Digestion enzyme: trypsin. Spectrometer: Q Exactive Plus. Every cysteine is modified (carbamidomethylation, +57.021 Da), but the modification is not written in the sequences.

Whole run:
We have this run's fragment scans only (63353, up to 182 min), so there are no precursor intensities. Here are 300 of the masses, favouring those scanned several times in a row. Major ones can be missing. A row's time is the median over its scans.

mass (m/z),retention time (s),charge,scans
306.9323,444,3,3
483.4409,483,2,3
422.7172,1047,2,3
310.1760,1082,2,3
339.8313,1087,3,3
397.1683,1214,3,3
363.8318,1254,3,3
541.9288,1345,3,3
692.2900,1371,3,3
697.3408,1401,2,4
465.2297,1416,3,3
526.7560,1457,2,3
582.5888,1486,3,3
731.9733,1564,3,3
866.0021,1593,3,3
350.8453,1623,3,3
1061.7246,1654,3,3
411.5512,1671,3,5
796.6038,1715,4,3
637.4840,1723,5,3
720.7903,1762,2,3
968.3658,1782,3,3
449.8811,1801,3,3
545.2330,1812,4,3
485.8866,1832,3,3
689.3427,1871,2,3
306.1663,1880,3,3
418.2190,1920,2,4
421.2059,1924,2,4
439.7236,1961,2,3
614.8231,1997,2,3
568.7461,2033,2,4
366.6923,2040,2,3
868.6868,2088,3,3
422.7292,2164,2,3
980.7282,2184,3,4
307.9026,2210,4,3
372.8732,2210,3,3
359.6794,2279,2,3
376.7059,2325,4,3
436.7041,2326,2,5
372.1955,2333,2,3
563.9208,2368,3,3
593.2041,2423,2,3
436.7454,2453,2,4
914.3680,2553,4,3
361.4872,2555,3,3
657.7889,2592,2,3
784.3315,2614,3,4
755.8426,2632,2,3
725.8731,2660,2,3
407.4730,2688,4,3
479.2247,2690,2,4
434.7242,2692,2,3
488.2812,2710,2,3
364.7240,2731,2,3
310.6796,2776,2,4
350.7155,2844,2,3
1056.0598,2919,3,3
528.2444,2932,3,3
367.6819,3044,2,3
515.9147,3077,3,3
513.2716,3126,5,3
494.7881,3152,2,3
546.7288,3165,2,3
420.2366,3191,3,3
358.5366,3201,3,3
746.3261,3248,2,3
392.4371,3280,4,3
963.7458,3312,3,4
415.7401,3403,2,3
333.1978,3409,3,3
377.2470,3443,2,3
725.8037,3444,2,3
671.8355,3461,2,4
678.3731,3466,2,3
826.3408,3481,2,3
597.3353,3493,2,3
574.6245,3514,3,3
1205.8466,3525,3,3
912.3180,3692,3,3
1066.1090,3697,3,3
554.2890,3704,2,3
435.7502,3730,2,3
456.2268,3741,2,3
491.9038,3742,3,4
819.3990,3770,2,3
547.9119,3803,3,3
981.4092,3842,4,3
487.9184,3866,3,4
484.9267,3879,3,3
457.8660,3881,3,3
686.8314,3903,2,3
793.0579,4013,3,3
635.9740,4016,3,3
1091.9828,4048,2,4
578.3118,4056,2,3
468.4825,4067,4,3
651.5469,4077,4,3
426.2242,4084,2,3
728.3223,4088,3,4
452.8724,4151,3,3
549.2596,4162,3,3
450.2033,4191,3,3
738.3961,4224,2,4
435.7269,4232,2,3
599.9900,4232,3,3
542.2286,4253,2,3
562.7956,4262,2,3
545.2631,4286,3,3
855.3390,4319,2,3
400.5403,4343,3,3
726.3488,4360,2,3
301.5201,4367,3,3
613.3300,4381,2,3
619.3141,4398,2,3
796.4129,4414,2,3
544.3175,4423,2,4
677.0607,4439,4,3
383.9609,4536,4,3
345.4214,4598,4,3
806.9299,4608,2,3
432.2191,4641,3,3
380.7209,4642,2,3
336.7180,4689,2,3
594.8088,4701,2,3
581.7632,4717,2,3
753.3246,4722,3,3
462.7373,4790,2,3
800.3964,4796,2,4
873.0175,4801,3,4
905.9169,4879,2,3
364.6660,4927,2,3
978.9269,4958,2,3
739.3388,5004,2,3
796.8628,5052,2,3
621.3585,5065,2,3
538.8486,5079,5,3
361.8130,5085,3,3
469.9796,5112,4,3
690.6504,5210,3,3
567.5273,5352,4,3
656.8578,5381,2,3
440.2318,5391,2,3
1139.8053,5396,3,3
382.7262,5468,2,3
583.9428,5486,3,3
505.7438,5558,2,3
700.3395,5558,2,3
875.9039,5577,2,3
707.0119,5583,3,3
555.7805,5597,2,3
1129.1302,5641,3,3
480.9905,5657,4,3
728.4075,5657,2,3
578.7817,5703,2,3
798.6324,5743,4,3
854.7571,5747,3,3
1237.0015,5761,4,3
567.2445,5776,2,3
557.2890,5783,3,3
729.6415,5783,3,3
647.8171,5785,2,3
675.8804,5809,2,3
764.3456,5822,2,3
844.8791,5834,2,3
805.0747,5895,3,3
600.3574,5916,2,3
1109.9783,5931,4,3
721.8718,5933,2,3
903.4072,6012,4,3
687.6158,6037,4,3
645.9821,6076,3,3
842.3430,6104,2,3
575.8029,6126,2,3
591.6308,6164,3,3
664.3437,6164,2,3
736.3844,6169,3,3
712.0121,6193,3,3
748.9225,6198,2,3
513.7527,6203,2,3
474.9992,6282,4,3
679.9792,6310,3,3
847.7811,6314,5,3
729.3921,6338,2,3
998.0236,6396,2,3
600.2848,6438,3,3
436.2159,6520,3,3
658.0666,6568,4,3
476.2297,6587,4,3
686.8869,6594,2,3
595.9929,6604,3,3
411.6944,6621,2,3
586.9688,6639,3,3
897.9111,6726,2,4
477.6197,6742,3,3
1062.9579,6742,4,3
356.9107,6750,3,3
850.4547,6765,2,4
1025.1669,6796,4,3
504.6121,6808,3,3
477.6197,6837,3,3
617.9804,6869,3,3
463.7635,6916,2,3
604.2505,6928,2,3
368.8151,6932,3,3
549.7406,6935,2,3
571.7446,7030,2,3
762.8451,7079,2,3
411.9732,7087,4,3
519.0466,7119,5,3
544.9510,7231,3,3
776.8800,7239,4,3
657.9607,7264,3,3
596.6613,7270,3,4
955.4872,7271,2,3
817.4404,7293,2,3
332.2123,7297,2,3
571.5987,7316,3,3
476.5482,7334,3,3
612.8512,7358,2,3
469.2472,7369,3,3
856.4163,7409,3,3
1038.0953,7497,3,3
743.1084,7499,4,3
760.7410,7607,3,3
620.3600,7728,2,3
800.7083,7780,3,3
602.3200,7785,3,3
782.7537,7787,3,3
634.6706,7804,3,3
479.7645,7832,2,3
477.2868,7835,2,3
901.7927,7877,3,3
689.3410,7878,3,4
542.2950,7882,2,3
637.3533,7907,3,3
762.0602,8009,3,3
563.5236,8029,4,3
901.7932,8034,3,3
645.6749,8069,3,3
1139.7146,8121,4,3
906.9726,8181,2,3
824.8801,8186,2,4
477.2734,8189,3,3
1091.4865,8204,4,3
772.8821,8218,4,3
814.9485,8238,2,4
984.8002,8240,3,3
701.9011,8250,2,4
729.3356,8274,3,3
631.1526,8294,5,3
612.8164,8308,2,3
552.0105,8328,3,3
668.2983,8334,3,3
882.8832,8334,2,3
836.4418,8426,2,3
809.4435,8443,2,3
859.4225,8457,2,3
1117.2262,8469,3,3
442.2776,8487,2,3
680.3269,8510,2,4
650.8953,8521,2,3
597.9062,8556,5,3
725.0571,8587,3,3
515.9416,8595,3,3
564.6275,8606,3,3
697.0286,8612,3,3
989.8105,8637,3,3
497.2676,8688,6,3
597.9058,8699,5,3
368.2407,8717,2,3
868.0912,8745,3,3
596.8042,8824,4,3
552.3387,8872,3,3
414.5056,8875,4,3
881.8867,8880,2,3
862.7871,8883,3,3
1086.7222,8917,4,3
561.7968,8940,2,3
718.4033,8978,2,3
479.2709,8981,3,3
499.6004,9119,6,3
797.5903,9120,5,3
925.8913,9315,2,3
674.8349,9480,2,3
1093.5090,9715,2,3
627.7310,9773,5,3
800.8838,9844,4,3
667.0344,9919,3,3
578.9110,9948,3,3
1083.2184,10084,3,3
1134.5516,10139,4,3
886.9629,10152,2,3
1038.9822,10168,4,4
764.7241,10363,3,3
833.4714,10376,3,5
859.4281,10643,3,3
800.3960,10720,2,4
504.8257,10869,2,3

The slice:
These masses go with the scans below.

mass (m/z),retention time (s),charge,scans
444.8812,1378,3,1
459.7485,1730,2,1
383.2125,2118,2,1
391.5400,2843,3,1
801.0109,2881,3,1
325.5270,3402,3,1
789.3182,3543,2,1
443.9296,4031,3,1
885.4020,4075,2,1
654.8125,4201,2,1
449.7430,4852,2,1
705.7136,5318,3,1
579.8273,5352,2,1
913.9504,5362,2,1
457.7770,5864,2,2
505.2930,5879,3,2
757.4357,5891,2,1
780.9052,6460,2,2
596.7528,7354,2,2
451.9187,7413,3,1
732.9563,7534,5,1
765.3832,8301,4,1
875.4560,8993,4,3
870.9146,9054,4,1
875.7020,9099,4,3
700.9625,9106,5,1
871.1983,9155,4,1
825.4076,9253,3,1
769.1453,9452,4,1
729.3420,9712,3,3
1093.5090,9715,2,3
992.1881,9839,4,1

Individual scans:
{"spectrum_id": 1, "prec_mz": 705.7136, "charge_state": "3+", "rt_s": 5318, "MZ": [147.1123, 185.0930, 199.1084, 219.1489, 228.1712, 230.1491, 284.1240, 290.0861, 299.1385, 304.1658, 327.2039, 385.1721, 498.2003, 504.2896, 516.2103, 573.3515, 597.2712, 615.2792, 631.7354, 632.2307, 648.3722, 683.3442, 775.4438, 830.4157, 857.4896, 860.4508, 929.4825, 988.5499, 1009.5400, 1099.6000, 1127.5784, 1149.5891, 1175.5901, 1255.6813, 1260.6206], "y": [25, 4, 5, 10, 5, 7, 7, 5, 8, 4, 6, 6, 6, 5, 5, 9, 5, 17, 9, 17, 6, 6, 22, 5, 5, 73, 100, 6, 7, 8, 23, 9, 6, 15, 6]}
Interpreted peaks: y1 147.1123, internal PT 199.1084, a2 219.1489, y2-H2O 228.1712, internal TK 230.1491, internal PDA 284.1240, b3 304.1658, internal PTK 327.2039, internal PDAT 385.1721, internal PDATM 516.2103, b5 573.3515, internal PDATMV 615.2792, y6 648.3722, y8 860.4508, b9 929.4825, y9 988.5499, b11 1127.5784, b12 1255.6813
Candidates:
1) VFGIRPGSDPTKPDATMVVK: 0.90

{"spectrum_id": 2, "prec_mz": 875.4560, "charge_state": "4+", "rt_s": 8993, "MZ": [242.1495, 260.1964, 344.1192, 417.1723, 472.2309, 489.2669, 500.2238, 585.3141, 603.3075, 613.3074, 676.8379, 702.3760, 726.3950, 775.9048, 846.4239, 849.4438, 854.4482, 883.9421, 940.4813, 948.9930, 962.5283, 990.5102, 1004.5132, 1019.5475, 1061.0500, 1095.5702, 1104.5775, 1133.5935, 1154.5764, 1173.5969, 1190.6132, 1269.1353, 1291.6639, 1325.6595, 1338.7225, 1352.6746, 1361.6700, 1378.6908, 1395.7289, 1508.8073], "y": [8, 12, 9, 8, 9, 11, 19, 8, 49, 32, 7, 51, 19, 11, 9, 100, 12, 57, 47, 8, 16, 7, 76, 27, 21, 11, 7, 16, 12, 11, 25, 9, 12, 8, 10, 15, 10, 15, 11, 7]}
Interpreted peaks: internal LQ 242.1495, y2 260.1964, internal NND 344.1192, a4 472.2309, y4 489.2669, b4 500.2238, a5 585.3141, y5 603.3075, b5 613.3074, y6 702.3760, b6 726.3950, b13^2 775.9048, b23^3 846.4239, y7 849.4438, b7 854.4482, b15^2 883.9421, b16^2 940.4813, y8 962.5283, b17^2 1004.5132, y9 1019.5475, b18^2 1061.0500, b19-H2O^2 1095.5702, b19^2 1104.5775, y10 1133.5935, y11-NH3 1173.5969, y11 1190.6132, b23^2 1269.1353, y12 1291.6639, b11 1338.7225, y13-NH3 1361.6700, y13 1378.6908
Candidates:
1) SFQHLLQTLNRPDSELQLSTGNGLFVNNDLK: 0.99

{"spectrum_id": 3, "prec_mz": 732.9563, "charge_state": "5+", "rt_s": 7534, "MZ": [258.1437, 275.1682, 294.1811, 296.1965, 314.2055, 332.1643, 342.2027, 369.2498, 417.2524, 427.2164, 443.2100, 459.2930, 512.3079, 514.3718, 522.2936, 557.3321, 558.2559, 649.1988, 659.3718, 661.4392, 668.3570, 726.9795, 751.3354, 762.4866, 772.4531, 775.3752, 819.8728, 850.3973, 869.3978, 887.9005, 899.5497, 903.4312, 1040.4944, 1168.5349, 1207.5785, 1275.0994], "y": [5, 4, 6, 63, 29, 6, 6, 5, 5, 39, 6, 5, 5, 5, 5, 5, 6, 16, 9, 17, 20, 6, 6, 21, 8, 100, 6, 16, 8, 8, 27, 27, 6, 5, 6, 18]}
Interpreted peaks: internal EK 258.1437, b3-H2O 296.1965, b3 314.2055, internal SIM 332.1643, internal IDL 342.2027, internal PTID 427.2164, y7-H2O^2 443.2100, internal PTIDLQ 668.3570, y12^2 751.3354, y6 775.3752, y13^2 819.8728, y21^3 850.3973, y7 903.4312, y8 1040.4944, y21^2 1275.0994
Candidates:
1) ISIMPTIDLQPEVEKQEAHGMCLHQPTECLR: 0.60

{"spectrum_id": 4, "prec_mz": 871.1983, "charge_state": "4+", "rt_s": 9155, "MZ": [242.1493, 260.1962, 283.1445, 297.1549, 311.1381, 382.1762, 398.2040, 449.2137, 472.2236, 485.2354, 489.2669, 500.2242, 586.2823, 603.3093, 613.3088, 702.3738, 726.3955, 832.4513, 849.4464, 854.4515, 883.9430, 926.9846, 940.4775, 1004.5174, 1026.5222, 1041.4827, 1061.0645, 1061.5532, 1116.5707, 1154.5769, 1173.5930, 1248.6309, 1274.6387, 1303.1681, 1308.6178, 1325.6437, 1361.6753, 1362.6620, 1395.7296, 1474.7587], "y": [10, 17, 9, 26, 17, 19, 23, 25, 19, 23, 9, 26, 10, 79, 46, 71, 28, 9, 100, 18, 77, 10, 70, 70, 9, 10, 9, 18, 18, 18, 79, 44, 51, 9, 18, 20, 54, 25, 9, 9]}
Compared with scan 2, this peptide measures about 17.03 Da lighter. Recurring here: scan 2's b16^2, b17^2, b18^2, y2, y4, y5, y6 and y7. Moved by the same mass: scan 2's y10 to 1116.5707, y11 to 1173.5930, y12 to 1274.6387, y13 to 1361.6753.
Interpreted peaks: internal LQ 242.1493, y2 260.1962, y4 489.2669, b4 500.2242, y5-NH3 586.2823, y5 603.3093, b5 613.3088, y6 702.3738, b6 726.3955, y7 849.4464, b7 854.4515, b15^2 883.9430, b16^2 940.4775, b17^2 1004.5174, b18^2 1061.0645, y10 1116.5707, y11 1173.5930, y12 1274.6387, y13 1361.6753, y14 1474.7587
Candidates:
1) SFQHLLQTLNRPDSELQLSTGN(-nh3)GLFVNNDLK: 0.70

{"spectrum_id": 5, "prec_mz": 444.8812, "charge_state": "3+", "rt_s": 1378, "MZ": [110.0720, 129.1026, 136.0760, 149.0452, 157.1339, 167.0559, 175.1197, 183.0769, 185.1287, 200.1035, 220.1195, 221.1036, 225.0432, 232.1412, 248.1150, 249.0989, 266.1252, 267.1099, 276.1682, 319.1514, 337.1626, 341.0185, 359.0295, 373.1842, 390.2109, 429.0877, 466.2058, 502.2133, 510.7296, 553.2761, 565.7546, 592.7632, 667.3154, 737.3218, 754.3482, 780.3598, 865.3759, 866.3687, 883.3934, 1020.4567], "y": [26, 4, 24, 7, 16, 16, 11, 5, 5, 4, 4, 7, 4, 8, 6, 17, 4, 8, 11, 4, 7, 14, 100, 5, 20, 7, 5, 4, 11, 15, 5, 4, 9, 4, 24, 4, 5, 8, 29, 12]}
Interpreted peaks: imm H 110.0720, imm Y 136.0760, a2 157.1339, y1 175.1197, b2 185.1287, internal AQ 200.1035, internal HE-H2O 249.0989, internal QH 266.1252, internal HE 267.1099, y2 276.1682, internal AQH 337.1626, y3-NH3 373.1842, y3 390.2109, internal AQHE 466.2058, y8-NH3^2 502.2133, y8^2 510.7296, y4 553.2761, y9-H2O^2 565.7546, y5 667.3154, y6-NH3 737.3218, y6 754.3482, b7 780.3598, y7-H2O 865.3759, y7-NH3 866.3687, y7 883.3934, y8 1020.4567
Candidates:
1) LAQHESNYNTR: 0.99

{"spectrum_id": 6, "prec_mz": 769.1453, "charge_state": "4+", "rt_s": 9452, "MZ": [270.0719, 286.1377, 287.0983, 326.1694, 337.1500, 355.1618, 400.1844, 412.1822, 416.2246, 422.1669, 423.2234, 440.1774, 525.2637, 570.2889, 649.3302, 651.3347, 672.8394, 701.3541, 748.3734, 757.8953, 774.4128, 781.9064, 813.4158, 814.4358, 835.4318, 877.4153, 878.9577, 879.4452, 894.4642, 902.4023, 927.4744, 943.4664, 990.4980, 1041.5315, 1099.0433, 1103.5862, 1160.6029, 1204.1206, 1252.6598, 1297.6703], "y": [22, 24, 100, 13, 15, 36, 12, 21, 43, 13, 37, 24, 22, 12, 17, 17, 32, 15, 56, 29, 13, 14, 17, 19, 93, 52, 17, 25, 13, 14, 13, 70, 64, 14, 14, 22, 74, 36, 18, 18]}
Interpreted peaks: b3-NH3 270.0719, internal DLG 286.1377, b3 287.0983, internal PID 326.1694, b4 400.1844, y4 416.2246, internal PPID 423.2234, b5-NH3 440.1774, b6 570.2889, y12^2 649.3302, internal PPIDLD 651.3347, y7 748.3734, y15^2 813.4158, y23^3 835.4318, y8 877.4153, y17^2 927.4744, y9 990.4980, y19^2 1041.5315, y20^2 1099.0433, y10 1103.5862, y11 1160.6029, y22^2 1204.1206, y23^2 1252.6598, y12 1297.6703
Candidates:
1) GNDLGLPPIDLDLDKEAHGILEGFQPSGR: 0.99

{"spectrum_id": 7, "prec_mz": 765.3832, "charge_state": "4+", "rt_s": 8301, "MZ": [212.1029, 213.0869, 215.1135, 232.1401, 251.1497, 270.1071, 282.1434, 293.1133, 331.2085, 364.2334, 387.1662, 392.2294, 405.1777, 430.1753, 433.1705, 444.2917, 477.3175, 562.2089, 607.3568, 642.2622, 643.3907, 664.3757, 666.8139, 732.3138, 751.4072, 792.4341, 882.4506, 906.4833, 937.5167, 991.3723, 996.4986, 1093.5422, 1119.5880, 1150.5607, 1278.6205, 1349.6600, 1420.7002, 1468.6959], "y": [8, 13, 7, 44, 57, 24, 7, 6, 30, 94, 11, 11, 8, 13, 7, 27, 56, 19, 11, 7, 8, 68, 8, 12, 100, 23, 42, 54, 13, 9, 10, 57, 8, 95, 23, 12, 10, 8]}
Interpreted peaks: internal NP 212.1029, internal PD 213.0869, y2-NH3 215.1135, y2 232.1401, b2 251.1497, internal PDG 270.1071, internal YE 293.1133, y3 331.2085, b3 364.2334, internal PSMN 430.1753, internal PDGY 433.1705, y4 444.2917, b4 477.3175, internal PDGYE 562.2089, y5 607.3568, b6-H2O 643.3907, y6 664.3757, y13-NH3^2 666.8139, y7 751.4072, b7 792.4341, y8 882.4506, b8 906.4833, y9 996.4986, y10 1093.5422, y11 1150.5607, y12 1278.6205, y13 1349.6600, y14 1420.7002
Candidates:
1) IHILPSMNPDGYEVAAAQGPNMSGYLVGR via the M+1 peak: 0.90

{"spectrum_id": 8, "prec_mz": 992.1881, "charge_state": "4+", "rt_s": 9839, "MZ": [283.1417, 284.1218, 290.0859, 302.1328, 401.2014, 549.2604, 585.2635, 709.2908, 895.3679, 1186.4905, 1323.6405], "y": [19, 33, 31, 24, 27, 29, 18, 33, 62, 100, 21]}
Interpreted peaks: b3-H2O 284.1218, b3 302.1328, b4 401.2014, y6 549.2604, internal PVSWD 585.2635, y7 709.2908, y8 895.3679, y10 1186.4905
Candidates:
1) ATEVPVSWDSFNN(deam)GDCFILDLGNNIYQWCGSGSNK: 0.40
2) ATEVPVSWDSFN(deam)NGDCFILDLGNNIYQWCGSGSNK: 0.05
3) ATEVPVSWDSFNNGDCFILDLGN(deam)NIYQWCGSGSNK: 0.05
4) ATEVPVSWDSFNNGDCFILDLGNN(deam)IYQWCGSGSNK: 0.05

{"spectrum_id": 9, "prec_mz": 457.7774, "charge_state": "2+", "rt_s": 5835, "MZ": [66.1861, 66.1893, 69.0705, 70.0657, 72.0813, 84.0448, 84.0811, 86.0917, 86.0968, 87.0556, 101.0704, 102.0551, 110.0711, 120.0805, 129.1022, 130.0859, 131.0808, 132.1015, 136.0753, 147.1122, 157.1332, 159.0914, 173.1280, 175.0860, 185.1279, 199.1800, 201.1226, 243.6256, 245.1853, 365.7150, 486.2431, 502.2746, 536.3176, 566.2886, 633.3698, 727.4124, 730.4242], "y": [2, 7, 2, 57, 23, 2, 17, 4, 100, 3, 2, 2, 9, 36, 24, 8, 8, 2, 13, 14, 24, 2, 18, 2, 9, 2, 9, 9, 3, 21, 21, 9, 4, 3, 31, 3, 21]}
Interpreted peaks: imm P 70.0657, imm L/I 86.0968, imm H 110.0711, y1 132.1015, a2 157.1332, b2 185.1279, y2 245.1853, y7^2 365.7150, internal PPGPH 486.2431, internal PGPHL 502.2746, y5 536.3176, y6 633.3698, y7 730.4242
Candidates:
1) ALPPGPHLL: 0.98

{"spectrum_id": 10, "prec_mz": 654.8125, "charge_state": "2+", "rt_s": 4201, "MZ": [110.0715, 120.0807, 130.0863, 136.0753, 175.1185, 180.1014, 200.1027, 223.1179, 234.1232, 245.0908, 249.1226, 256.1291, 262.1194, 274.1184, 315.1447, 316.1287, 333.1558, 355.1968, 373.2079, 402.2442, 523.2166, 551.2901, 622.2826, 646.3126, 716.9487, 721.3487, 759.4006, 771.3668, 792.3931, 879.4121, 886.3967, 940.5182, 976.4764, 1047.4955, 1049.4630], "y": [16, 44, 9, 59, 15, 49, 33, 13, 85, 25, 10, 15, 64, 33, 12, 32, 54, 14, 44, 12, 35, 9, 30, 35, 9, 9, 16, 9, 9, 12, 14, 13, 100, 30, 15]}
Interpreted peaks: imm F 120.0807, y1-NH3 130.0863, a2 234.1232, b2-NH3 245.0908, internal APS 256.1291, b2 262.1194, b3-H2O 315.1447, b3-NH3 316.1287, b3 333.1558, internal PSAV 355.1968, y4 523.2166, y5 622.2826, prec-NH3^2 646.3126, y6 721.3487, y7 792.3931, y8 879.4121, y9 976.4764, y10 1047.4955
Candidates:
1) NFAPSAVVSECK: 0.90

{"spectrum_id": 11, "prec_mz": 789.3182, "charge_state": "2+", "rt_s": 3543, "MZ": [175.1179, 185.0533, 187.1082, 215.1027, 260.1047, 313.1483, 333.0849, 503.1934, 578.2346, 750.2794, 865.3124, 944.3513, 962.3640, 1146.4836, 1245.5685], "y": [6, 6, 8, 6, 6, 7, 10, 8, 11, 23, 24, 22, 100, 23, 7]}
Interpreted peaks: y1 175.1179, internal CV 260.1047, b3 333.0849, b5 503.1934, y5 578.2346, y7 750.2794, y8 865.3124, y9-H2O 944.3513, y9 962.3640, y11 1146.4836, y12 1245.5685
Candidates:
1) GDCVALPN(deam)GDGGECR: 0.99

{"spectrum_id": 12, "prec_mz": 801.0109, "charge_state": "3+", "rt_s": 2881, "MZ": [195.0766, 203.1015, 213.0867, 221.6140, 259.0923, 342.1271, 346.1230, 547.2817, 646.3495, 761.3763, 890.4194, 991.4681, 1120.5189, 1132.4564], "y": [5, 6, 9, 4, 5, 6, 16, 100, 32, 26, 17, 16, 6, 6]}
Interpreted peaks: a2 203.1015, b2-H2O 213.0867, internal EE 259.0923, b3-H2O 342.1271, internal ETD 346.1230, y5 547.2817, y6 646.3495, y7 761.3763, y8 890.4194, y9 991.4681, y10 1120.5189, b10-H2O 1132.4564
Candidates:
1) ETEETDKSETMETEDVPTSSR: 0.90

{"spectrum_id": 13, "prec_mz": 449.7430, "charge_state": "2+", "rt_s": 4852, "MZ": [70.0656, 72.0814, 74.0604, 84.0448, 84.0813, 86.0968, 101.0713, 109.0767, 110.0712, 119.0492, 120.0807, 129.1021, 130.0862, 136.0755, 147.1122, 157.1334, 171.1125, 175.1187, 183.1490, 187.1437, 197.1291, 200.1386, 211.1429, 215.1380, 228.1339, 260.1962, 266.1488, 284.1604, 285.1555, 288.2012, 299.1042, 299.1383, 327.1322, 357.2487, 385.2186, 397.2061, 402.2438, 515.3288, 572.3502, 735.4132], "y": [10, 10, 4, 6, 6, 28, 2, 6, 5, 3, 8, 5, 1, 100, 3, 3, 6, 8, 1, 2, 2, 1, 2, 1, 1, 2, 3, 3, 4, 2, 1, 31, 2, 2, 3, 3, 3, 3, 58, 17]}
Interpreted peaks: imm L/I 86.0968, imm Y 136.0755, internal GI 171.1125, y1 175.1187, internal IN-CO 200.1386, internal IN 228.1339, internal GIN 285.1555, y2 288.2012, a2 299.1383, b2 327.1322, y3-NH3 385.2186, y3 402.2438, y4 515.3288, y5 572.3502, y6 735.4132
Candidates:
1) YYGINIR: 0.99

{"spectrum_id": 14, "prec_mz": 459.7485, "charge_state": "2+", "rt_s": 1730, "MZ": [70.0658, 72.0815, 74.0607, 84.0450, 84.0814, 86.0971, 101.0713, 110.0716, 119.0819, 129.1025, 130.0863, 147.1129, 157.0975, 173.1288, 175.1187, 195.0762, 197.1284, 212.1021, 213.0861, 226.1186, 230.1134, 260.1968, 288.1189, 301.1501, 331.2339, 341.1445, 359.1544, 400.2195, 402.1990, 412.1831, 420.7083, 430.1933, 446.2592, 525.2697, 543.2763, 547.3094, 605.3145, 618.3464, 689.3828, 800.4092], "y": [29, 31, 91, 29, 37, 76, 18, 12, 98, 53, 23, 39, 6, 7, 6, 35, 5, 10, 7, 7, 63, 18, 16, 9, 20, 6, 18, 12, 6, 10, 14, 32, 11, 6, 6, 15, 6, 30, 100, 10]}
Interpreted peaks: a1 74.0607, imm Q-NH3 84.0450, imm K-NH3 84.0814, imm L/I 86.0971, imm Q 101.0713, y1-H2O 129.1025, y1-NH3 130.0863, y1 147.1129, b2-H2O 212.1021, b2-NH3 213.0861, b2 230.1134, y2 260.1968, internal ATD 288.1189, b3 301.1501, y3 331.2339, internal AATD 359.1544, y8-H2O^2 400.2195, y4 446.2592, y5 547.3094, y6 618.3464, y7 689.3828, y8-NH3 800.4092
Candidates:
1) TQAATDAIK: 0.99

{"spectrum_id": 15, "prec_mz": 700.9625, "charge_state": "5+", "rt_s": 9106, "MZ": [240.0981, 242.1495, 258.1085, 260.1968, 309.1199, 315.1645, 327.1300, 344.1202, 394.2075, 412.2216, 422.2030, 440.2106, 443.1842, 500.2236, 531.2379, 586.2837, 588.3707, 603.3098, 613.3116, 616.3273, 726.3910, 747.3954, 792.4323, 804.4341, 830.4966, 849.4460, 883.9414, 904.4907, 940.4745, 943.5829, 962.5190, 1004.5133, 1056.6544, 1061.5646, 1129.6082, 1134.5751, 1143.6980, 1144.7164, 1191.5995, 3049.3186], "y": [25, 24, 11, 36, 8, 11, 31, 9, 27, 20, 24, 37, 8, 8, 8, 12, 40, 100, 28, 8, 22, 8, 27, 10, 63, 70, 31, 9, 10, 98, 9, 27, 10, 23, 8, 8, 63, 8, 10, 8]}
Interpreted peaks: y2 260.1968, internal NND 344.1202, internal VNND 443.1842, b4 500.2236, y5-NH3 586.2837, y5 603.3098, b5 613.3116, b6 726.3910, y7 849.4460, b15^2 883.9414, b16^2 940.4745, y8 962.5190, b17^2 1004.5133, y10 1134.5751, y11 1191.5995
Candidates:
1) SFQHLLQTLNRPDSELQLSTGN(deam)GLFVNNDLK via the M+1 peak: 0.90

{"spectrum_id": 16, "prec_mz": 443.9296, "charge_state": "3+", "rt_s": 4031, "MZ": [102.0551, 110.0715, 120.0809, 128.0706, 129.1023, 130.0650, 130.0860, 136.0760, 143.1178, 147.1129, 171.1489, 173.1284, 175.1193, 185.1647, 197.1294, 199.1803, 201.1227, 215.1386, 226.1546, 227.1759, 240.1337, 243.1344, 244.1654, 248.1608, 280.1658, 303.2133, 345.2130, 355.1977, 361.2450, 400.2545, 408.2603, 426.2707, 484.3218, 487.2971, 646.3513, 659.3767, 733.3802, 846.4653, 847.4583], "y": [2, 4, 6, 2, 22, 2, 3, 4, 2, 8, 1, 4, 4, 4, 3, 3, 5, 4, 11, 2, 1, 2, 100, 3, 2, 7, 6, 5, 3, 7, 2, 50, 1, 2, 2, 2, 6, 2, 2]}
Interpreted peaks: imm E 102.0551, y1 175.1193, y2 303.2133, y5 646.3513, y6 733.3802, y7 846.4653
Candidates:
1) IKELISDLDKR: 0.90

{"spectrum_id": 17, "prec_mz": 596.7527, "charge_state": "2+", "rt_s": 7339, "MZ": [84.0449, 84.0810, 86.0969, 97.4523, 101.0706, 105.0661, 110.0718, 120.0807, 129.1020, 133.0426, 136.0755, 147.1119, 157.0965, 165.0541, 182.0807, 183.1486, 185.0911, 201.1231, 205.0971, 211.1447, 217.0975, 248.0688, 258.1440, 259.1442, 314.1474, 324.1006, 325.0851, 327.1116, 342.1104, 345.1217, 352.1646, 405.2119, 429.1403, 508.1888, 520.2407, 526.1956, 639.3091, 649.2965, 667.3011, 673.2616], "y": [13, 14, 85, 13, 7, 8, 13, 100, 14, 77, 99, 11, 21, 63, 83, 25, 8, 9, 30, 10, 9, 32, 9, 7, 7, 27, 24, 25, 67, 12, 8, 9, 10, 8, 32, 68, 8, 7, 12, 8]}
Interpreted peaks: imm F 120.0807, internal GV-CO 129.1020, imm C(cam) 133.0426, imm Y 136.0755, internal GV 157.0965, y1 182.0807, internal PS 185.0911, internal VT 201.1231, b2 205.0971, internal SC 248.0688, internal GVT 258.1440, y2-H2O 324.1006, internal PSC-H2O 327.1116, y2 342.1104, internal PSC 345.1217, b4 405.2119, y3 429.1403, y4-H2O 508.1888, b5 520.2407, y4 526.1956, a6 639.3091, b6-H2O 649.2965, b6 667.3011, y5 673.2616
Candidates:
1) FGVTDFPSCY: 0.99

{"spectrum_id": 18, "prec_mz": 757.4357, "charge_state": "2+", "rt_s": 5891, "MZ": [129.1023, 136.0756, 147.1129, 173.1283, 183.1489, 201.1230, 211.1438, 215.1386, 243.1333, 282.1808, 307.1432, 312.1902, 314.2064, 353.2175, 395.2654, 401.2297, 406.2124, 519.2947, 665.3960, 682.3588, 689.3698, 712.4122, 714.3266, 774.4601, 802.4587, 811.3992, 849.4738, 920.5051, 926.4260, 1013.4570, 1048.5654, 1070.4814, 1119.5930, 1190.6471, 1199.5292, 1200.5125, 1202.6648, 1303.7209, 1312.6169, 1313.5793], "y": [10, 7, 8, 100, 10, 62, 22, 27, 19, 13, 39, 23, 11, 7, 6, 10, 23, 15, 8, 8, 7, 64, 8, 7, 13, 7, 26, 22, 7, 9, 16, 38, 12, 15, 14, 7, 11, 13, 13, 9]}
Interpreted peaks: a2 183.1489, b2 211.1438, y2 215.1386, internal PLA 282.1808, y3 312.1902, internal PLAA 353.2175, b4 395.2654, internal PFR 401.2297, b7 665.3960, y6 712.4122, a8 774.4601, b8 802.4587, y7 849.4738, y8 920.5051, y9 1048.5654, y10 1119.5930, y11 1190.6471, b11 1202.6648, y12 1303.7209
Candidates:
1) LPLAAQAHPFRPPV: 0.99

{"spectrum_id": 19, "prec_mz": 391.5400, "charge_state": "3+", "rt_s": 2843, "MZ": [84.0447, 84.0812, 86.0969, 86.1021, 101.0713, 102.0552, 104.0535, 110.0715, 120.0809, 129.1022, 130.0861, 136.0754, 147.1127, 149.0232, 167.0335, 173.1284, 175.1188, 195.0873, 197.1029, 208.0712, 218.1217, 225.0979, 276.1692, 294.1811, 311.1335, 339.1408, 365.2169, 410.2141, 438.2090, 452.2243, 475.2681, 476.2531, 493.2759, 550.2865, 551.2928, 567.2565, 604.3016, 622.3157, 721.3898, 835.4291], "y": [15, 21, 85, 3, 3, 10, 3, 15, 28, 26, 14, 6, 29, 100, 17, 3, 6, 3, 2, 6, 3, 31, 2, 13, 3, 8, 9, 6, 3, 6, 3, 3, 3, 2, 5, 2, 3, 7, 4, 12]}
Interpreted peaks: imm E-H2O 84.0447, imm K-NH3 84.0812, imm L/I 86.0969, imm Q 101.0713, imm E 102.0552, imm H 110.0715, imm F 120.0809, y1-H2O 129.1022, y1-NH3 130.0861, y1 147.1127, a2 173.1284, internal SH-CO 197.1029, internal SH 225.0979, y2-H2O 276.1692, y2 294.1811, internal SHN 339.1408, y3 365.2169, internal SHNV 438.2090, b4 452.2243, y4-H2O 475.2681, y4-NH3 476.2531, y4 493.2759, b5 551.2928, y5-H2O 604.3016, y5 622.3157, y6 721.3898, y7 835.4291
Candidates:
1) ISHNVEQAFK: 0.99

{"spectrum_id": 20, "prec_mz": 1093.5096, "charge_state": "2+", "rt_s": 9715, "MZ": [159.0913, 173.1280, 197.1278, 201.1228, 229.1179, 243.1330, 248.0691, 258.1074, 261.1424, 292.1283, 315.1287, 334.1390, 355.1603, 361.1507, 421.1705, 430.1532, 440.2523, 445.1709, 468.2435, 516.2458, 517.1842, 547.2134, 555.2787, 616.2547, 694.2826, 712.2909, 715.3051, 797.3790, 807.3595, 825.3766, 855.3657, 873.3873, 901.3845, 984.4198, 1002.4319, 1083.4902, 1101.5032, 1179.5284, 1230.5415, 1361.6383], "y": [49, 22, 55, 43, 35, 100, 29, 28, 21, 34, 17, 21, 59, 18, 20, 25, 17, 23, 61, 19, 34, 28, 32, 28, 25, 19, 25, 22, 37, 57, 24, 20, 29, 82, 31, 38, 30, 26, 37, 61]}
Interpreted peaks: imm W 159.0913, a2 173.1280, b2 201.1228, y2-H2O 243.1330, internal GAE 258.1074, y2 261.1424, internal QEG 315.1287, internal EGF 334.1390, internal PGAE 355.1603, internal ISC 361.1507, internal YQE 421.1705, internal PGAEI 468.2435, internal WTVE 516.2458, internal PGAEIS 555.2787, a7 797.3790, b7 825.3766, b11 1179.5284, y12 1361.6383
Candidates:
1) LSYQEGFPGAEISCWTVEI: 0.90

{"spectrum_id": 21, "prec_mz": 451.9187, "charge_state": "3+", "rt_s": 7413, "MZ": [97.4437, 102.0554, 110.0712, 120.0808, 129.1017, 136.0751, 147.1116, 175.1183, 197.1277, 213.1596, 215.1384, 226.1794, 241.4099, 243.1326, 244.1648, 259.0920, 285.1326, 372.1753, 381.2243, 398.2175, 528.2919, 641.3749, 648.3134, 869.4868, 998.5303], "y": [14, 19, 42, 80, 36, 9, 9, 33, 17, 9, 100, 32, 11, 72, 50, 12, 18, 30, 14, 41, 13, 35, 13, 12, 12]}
Interpreted peaks: imm E 102.0554, imm H 110.0712, imm F 120.0808, y1-H2O 129.1017, y1 147.1116, internal VL 213.1596, a2 215.1384, b2 243.1326, y2 244.1648, internal EE 259.0920, internal FH 285.1326, internal EIE 372.1753, y3 381.2243, internal LFH 398.2175, y4 528.2919, y5 641.3749, y7 869.4868, y8 998.5303
Candidates:
1) LEIEEVLFHPK: 0.99

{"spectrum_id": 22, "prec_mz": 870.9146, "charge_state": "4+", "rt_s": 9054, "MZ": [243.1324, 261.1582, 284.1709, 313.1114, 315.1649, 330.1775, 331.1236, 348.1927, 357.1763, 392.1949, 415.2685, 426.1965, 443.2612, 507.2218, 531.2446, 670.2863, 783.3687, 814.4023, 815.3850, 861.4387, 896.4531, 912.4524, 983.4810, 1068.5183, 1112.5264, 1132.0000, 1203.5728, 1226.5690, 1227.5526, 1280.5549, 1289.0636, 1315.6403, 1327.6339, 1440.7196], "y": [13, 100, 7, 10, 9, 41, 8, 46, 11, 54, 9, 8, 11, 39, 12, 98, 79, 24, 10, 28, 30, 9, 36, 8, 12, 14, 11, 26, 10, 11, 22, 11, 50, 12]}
Interpreted peaks: internal LE 243.1324, b2 261.1582, internal ENS-H2O 313.1114, internal NSI 315.1649, b3-H2O 330.1775, internal ENS 331.1236, b3 348.1927, internal LEN 357.1763, y3 392.1949, b4-H2O 443.2612, y4 507.2218, y5 670.2863, y6 783.3687, y7 896.4531, y8 983.4810, b19-H2O^2 1068.5183, y9 1112.5264, y19^2 1132.0000, y10 1226.5690, y22-NH3^2 1280.5549, y22^2 1289.0636, y11 1327.6339, y12 1440.7196
Candidates:
1) LFSLENSISQVSQHSDHMLTNESLIYDMNK: 0.90

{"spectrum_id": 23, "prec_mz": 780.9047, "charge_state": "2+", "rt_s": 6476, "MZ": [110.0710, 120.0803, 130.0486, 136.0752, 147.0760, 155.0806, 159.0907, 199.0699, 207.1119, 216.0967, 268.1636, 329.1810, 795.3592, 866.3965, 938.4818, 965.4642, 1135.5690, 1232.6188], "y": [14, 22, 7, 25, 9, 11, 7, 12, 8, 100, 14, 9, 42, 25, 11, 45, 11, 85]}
Interpreted peaks: imm Y 136.0752, internal PG 155.0806, b2-NH3 199.0699, b2 216.0967, internal LPG 268.1636, b3 329.1810, y7 795.3592, y8 866.3965, y9 965.4642, y11 1135.5690, y12 1232.6188
Candidates:
1) SQLPGIVAGGRDDLY: 0.90

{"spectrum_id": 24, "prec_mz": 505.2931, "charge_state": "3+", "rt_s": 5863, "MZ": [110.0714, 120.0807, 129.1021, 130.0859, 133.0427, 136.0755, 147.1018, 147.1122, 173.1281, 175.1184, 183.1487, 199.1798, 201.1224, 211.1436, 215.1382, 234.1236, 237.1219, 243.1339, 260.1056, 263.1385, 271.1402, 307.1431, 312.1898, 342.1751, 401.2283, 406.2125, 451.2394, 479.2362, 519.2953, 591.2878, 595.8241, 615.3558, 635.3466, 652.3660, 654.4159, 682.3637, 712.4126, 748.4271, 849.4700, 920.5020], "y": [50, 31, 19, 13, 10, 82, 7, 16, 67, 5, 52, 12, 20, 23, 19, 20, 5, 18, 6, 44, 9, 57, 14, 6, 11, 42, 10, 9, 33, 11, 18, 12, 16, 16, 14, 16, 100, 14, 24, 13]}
The same neutral mass as scan 18, at another charge and at about the same time. The peaks in common include scan 18's b2, y2, y3, y6, y7 and y8.
Interpreted peaks: imm H 110.0714, imm F 120.0807, a2 183.1487, b2 211.1436, y2 215.1382, internal AAQ 271.1402, y3 312.1898, internal AAQA 342.1751, internal PFR 401.2283, y11^2 595.8241, y5 615.3558, y12^2 652.3660, y6 712.4126, y7 849.4700, y8 920.5020
Candidates:
1) LPLAAQAHPFRPPV: 0.99

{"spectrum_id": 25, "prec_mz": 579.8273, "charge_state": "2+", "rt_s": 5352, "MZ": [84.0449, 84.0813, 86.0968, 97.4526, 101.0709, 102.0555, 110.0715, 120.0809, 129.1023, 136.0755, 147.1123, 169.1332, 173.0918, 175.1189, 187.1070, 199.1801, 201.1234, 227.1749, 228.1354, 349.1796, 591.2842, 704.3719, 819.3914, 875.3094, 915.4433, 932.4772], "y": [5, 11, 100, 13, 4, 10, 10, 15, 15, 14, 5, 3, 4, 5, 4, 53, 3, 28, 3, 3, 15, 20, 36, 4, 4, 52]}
Interpreted peaks: imm Q-NH3 84.0449, imm L/I 86.0968, imm Q 101.0709, y1 175.1189, a2 199.1801, b2 227.1749, internal LN 228.1354, y3 349.1796, y5 591.2842, y6 704.3719, y7 819.3914, y8-NH3 915.4433, y8 932.4772
Candidates:
1) LILDLNQSSR: 0.99

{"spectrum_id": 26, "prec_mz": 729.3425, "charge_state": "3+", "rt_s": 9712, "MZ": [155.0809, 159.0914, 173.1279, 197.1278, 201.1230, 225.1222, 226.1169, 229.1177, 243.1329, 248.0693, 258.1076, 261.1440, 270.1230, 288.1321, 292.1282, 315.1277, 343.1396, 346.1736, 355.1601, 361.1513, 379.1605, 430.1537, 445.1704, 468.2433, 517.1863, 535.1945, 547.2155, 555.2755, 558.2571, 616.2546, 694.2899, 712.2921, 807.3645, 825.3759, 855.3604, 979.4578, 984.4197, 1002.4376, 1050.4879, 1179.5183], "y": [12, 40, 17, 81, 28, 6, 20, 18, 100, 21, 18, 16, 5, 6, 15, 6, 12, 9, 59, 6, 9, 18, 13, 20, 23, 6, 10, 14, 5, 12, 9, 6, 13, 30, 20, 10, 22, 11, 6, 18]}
The same neutral mass as scan 20, in a different charge state and at about the same time. The peaks in common include that scan's b2, b7 and y2.
Interpreted peaks: imm W 159.0914, a2 173.1279, b2 201.1230, internal PGA 226.1169, y2-H2O 243.1329, internal GAE 258.1076, y2 261.1440, internal QEG 315.1277, b3-H2O 346.1736, internal PGAE 355.1601, internal ISC 361.1513, internal SYQ 379.1605, internal PGAEI 468.2433, internal SCWT 535.1945, internal PGAEIS 555.2755, y6 807.3645, b7 825.3759, b9 979.4578, b10 1050.4879
Candidates:
1) LSYQEGFPGAEISCWTVEI: 0.90

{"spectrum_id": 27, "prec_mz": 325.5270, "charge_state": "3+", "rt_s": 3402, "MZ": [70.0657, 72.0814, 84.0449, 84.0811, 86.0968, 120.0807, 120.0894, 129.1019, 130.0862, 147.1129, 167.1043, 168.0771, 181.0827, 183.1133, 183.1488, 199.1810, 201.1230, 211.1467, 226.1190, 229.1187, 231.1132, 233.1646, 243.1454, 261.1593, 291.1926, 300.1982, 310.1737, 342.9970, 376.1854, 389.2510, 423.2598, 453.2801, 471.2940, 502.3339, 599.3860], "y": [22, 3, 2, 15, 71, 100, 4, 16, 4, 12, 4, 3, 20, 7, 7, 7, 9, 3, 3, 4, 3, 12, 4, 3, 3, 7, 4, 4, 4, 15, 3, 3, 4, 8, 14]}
Interpreted peaks: imm P 70.0657, imm K-NH3 84.0811, imm L/I 86.0968, imm F 120.0807, y1-H2O 129.1019, y1-NH3 130.0862, y1 147.1129, internal LD-CO 201.1230, internal LD 229.1187, a2 233.1646, b2-H2O 243.1454, b2 261.1593, y5^2 300.1982, b3 376.1854, y3 389.2510, internal PINK 453.2801, y4 502.3339, y5 599.3860
Candidates:
1) FLDPINKK: 0.99

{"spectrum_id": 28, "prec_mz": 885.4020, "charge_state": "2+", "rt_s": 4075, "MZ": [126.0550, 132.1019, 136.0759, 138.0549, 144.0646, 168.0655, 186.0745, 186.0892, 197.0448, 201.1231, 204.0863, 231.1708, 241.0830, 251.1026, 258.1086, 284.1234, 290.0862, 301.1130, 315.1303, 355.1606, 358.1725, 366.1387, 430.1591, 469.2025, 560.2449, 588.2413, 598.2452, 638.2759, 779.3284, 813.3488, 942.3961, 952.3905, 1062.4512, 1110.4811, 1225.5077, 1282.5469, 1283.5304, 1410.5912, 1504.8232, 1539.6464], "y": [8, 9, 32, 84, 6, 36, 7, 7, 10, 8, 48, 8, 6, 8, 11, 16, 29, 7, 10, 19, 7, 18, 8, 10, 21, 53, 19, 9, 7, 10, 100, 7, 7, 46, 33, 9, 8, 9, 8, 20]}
Interpreted peaks: y1 132.1019, imm Y 136.0759, internal GQ 186.0892, y2 231.1708, b2 251.1026, internal QE 258.1086, internal PAD 284.1234, internal DGQ 301.1130, internal GQE 315.1303, internal PQE 355.1606, internal DGQE 430.1591, internal PADGQ 469.2025, a5 560.2449, b5 588.2413, internal PADGQE 598.2452, internal PQEPAD 638.2759, b7 813.3488, b8 942.3961, b10 1110.4811, b11 1225.5077, b12 1282.5469, b13 1410.5912, b14 1539.6464
Candidates:
1) YSEAHPQEPADGQEVL: 0.99

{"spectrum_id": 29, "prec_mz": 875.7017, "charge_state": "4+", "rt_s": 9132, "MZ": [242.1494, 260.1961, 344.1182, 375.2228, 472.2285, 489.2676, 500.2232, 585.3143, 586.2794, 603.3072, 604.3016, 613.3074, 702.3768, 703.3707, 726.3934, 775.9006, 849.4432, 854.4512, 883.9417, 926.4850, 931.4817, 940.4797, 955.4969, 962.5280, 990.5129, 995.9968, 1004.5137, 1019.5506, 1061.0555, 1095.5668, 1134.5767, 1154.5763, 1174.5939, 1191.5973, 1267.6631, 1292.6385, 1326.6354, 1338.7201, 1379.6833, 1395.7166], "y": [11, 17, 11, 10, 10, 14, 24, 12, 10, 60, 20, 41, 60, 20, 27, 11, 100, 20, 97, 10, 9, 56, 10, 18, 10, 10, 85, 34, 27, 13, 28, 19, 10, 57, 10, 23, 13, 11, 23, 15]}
Against scan 2, this peptide measures about 0.98 Da heavier. The peaks in common include scan 2's b18^2, y2, y4, y5, y6, y7, y8 and y9. Shifted by that mass: scan 2's y10 to 1134.5767, y11 to 1191.5973, y12 to 1292.6385, y13 to 1379.6833.
Interpreted peaks: internal LQ 242.1494, y2 260.1961, internal NND 344.1182, y3 375.2228, a4 472.2285, y4 489.2676, b4 500.2232, a5 585.3143, y5-NH3 586.2794, y5 603.3072, b5 613.3074, y6 702.3768, b6 726.3934, b13^2 775.9006, y7 849.4432, b7 854.4512, b15^2 883.9417, b16-H2O^2 931.4817, b16^2 940.4797, b8 955.4969, y8 962.5280, b17-NH3^2 995.9968, b17^2 1004.5137, y9 1019.5506, b18^2 1061.0555, b19-H2O^2 1095.5668, y10 1134.5767, y11 1191.5973, y12 1292.6385, b11 1338.7201, y13 1379.6833
Candidates:
1) SFQHLLQTLNRPDSELQLSTGN(deam)GLFVNNDLK: 0.99

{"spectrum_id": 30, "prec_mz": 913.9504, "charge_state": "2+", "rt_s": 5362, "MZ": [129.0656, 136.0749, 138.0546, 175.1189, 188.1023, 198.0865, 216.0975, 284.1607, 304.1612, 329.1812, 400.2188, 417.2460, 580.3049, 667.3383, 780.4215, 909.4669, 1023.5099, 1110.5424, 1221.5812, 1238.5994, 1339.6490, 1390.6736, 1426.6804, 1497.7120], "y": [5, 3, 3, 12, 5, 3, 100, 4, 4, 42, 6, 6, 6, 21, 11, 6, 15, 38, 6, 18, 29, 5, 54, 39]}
Interpreted peaks: imm Y 136.0749, y1 175.1189, a2 188.1023, b2-H2O 198.0865, b2 216.0975, y2 304.1612, b3 329.1812, b4 400.2188, y3 417.2460, y4 580.3049, y5 667.3383, y6 780.4215, y7 909.4669, y8 1023.5099, y9 1110.5424, y10-NH3 1221.5812, y10 1238.5994, y11 1339.6490, y12 1426.6804, y13 1497.7120
Candidates:
1) TNIASTQSNEISYLER via the M+1 peak: 0.99

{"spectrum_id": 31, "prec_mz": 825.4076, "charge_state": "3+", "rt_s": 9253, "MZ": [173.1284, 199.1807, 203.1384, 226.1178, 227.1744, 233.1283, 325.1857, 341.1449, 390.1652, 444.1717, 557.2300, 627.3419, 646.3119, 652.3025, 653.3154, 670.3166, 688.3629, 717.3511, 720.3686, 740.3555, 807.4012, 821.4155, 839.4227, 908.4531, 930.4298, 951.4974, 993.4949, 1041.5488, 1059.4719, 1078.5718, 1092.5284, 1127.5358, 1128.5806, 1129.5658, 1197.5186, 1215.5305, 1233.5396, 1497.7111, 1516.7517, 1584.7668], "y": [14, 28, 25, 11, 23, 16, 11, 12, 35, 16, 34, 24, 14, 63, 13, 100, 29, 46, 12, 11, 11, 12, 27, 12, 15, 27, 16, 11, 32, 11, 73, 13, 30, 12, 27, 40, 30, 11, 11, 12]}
Interpreted peaks: y2 203.1384, internal PYE 390.1652, b6 557.2300, y6 627.3419, b7-H2O 652.3025, b7 670.3166, b9 930.4298, y10 1041.5488, b10 1059.4719, b22-H2O^2 1127.5358, y11 1128.5806, b12-H2O 1215.5305, b12 1233.5396
Candidates:
1) GSTSHSLPYESSISTALEHTVSAL: 0.90

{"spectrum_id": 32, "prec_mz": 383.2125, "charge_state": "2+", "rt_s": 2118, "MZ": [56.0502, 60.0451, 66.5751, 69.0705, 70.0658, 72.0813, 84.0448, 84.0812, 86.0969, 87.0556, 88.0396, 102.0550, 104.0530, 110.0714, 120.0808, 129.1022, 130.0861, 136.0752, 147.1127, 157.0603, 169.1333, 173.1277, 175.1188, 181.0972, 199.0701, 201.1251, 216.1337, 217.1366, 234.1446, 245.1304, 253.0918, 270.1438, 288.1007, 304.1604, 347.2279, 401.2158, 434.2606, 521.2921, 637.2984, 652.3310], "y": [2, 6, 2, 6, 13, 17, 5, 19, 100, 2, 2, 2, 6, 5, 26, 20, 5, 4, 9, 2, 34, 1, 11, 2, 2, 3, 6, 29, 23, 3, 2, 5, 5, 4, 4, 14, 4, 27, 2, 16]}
Interpreted peaks: imm S 60.0451, imm K-NH3 84.0812, imm L/I 86.0969, imm M 104.0530, y1-H2O 129.1022, y1-NH3 130.0861, y1 147.1127, internal SI-CO 173.1277, internal SI 201.1251, y2-H2O 216.1337, a2 217.1366, y2 234.1446, b2 245.1304, y3 347.2279, y4 434.2606, y5 521.2921, y6 652.3310
Candidates:
1) IMSSISK: 0.99

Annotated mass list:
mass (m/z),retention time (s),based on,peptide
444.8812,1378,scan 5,LAQHESNYNTR
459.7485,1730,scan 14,TQAATDAIK
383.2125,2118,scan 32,IMSSISK
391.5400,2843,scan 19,ISHNVEQAFK
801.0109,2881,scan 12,ETEETDKSETMETEDVPTSSR
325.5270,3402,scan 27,FLDPINKK
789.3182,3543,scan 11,GDCVALPN(deam)GDGGECR
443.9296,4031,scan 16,IKELISDLDKR
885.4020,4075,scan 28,YSEAHPQEPADGQEVL
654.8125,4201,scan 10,NFAPSAVVSECK
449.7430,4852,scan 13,YYGINIR
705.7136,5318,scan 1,VFGIRPGSDPTKPDATMVVK
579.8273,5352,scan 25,LILDLNQSSR
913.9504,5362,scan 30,TNIASTQSNEISYLER via the M+1 peak
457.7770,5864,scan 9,ALPPGPHLL
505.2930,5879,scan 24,LPLAAQAHPFRPPV
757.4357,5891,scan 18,LPLAAQAHPFRPPV
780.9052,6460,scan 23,SQLPGIVAGGRDDLY
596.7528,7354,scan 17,FGVTDFPSCY
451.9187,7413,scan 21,LEIEEVLFHPK
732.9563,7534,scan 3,ISIMPTIDLQPEVEKQEAHGMCLHQPTECLR (uncertain)
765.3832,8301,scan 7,IHILPSMNPDGYEVAAAQGPNMSGYLVGR via the M+1 peak
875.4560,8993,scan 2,SFQHLLQTLNRPDSELQLSTGNGLFVNNDLK
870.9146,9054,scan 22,LFSLENSISQVSQHSDHMLTNESLIYDMNK
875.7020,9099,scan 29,SFQHLLQTLNRPDSELQLSTGN(deam)GLFVNNDLK
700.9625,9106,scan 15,SFQHLLQTLNRPDSELQLSTGN(deam)GLFVNNDLK via the M+1 peak
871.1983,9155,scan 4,SFQHLLQTLNRPDSELQLSTGN(-nh3)GLFVNNDLK (uncertain)
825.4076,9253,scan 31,GSTSHSLPYESSISTALEHTVSAL
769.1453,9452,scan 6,GNDLGLPPIDLDLDKEAHGILEGFQPSGR
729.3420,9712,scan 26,LSYQEGFPGAEISCWTVEI
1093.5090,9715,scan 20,LSYQEGFPGAEISCWTVEI
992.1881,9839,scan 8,ATEVPVSWDSFNN(deam)GDCFILDLGNNIYQWCGSGSNK (only a guess)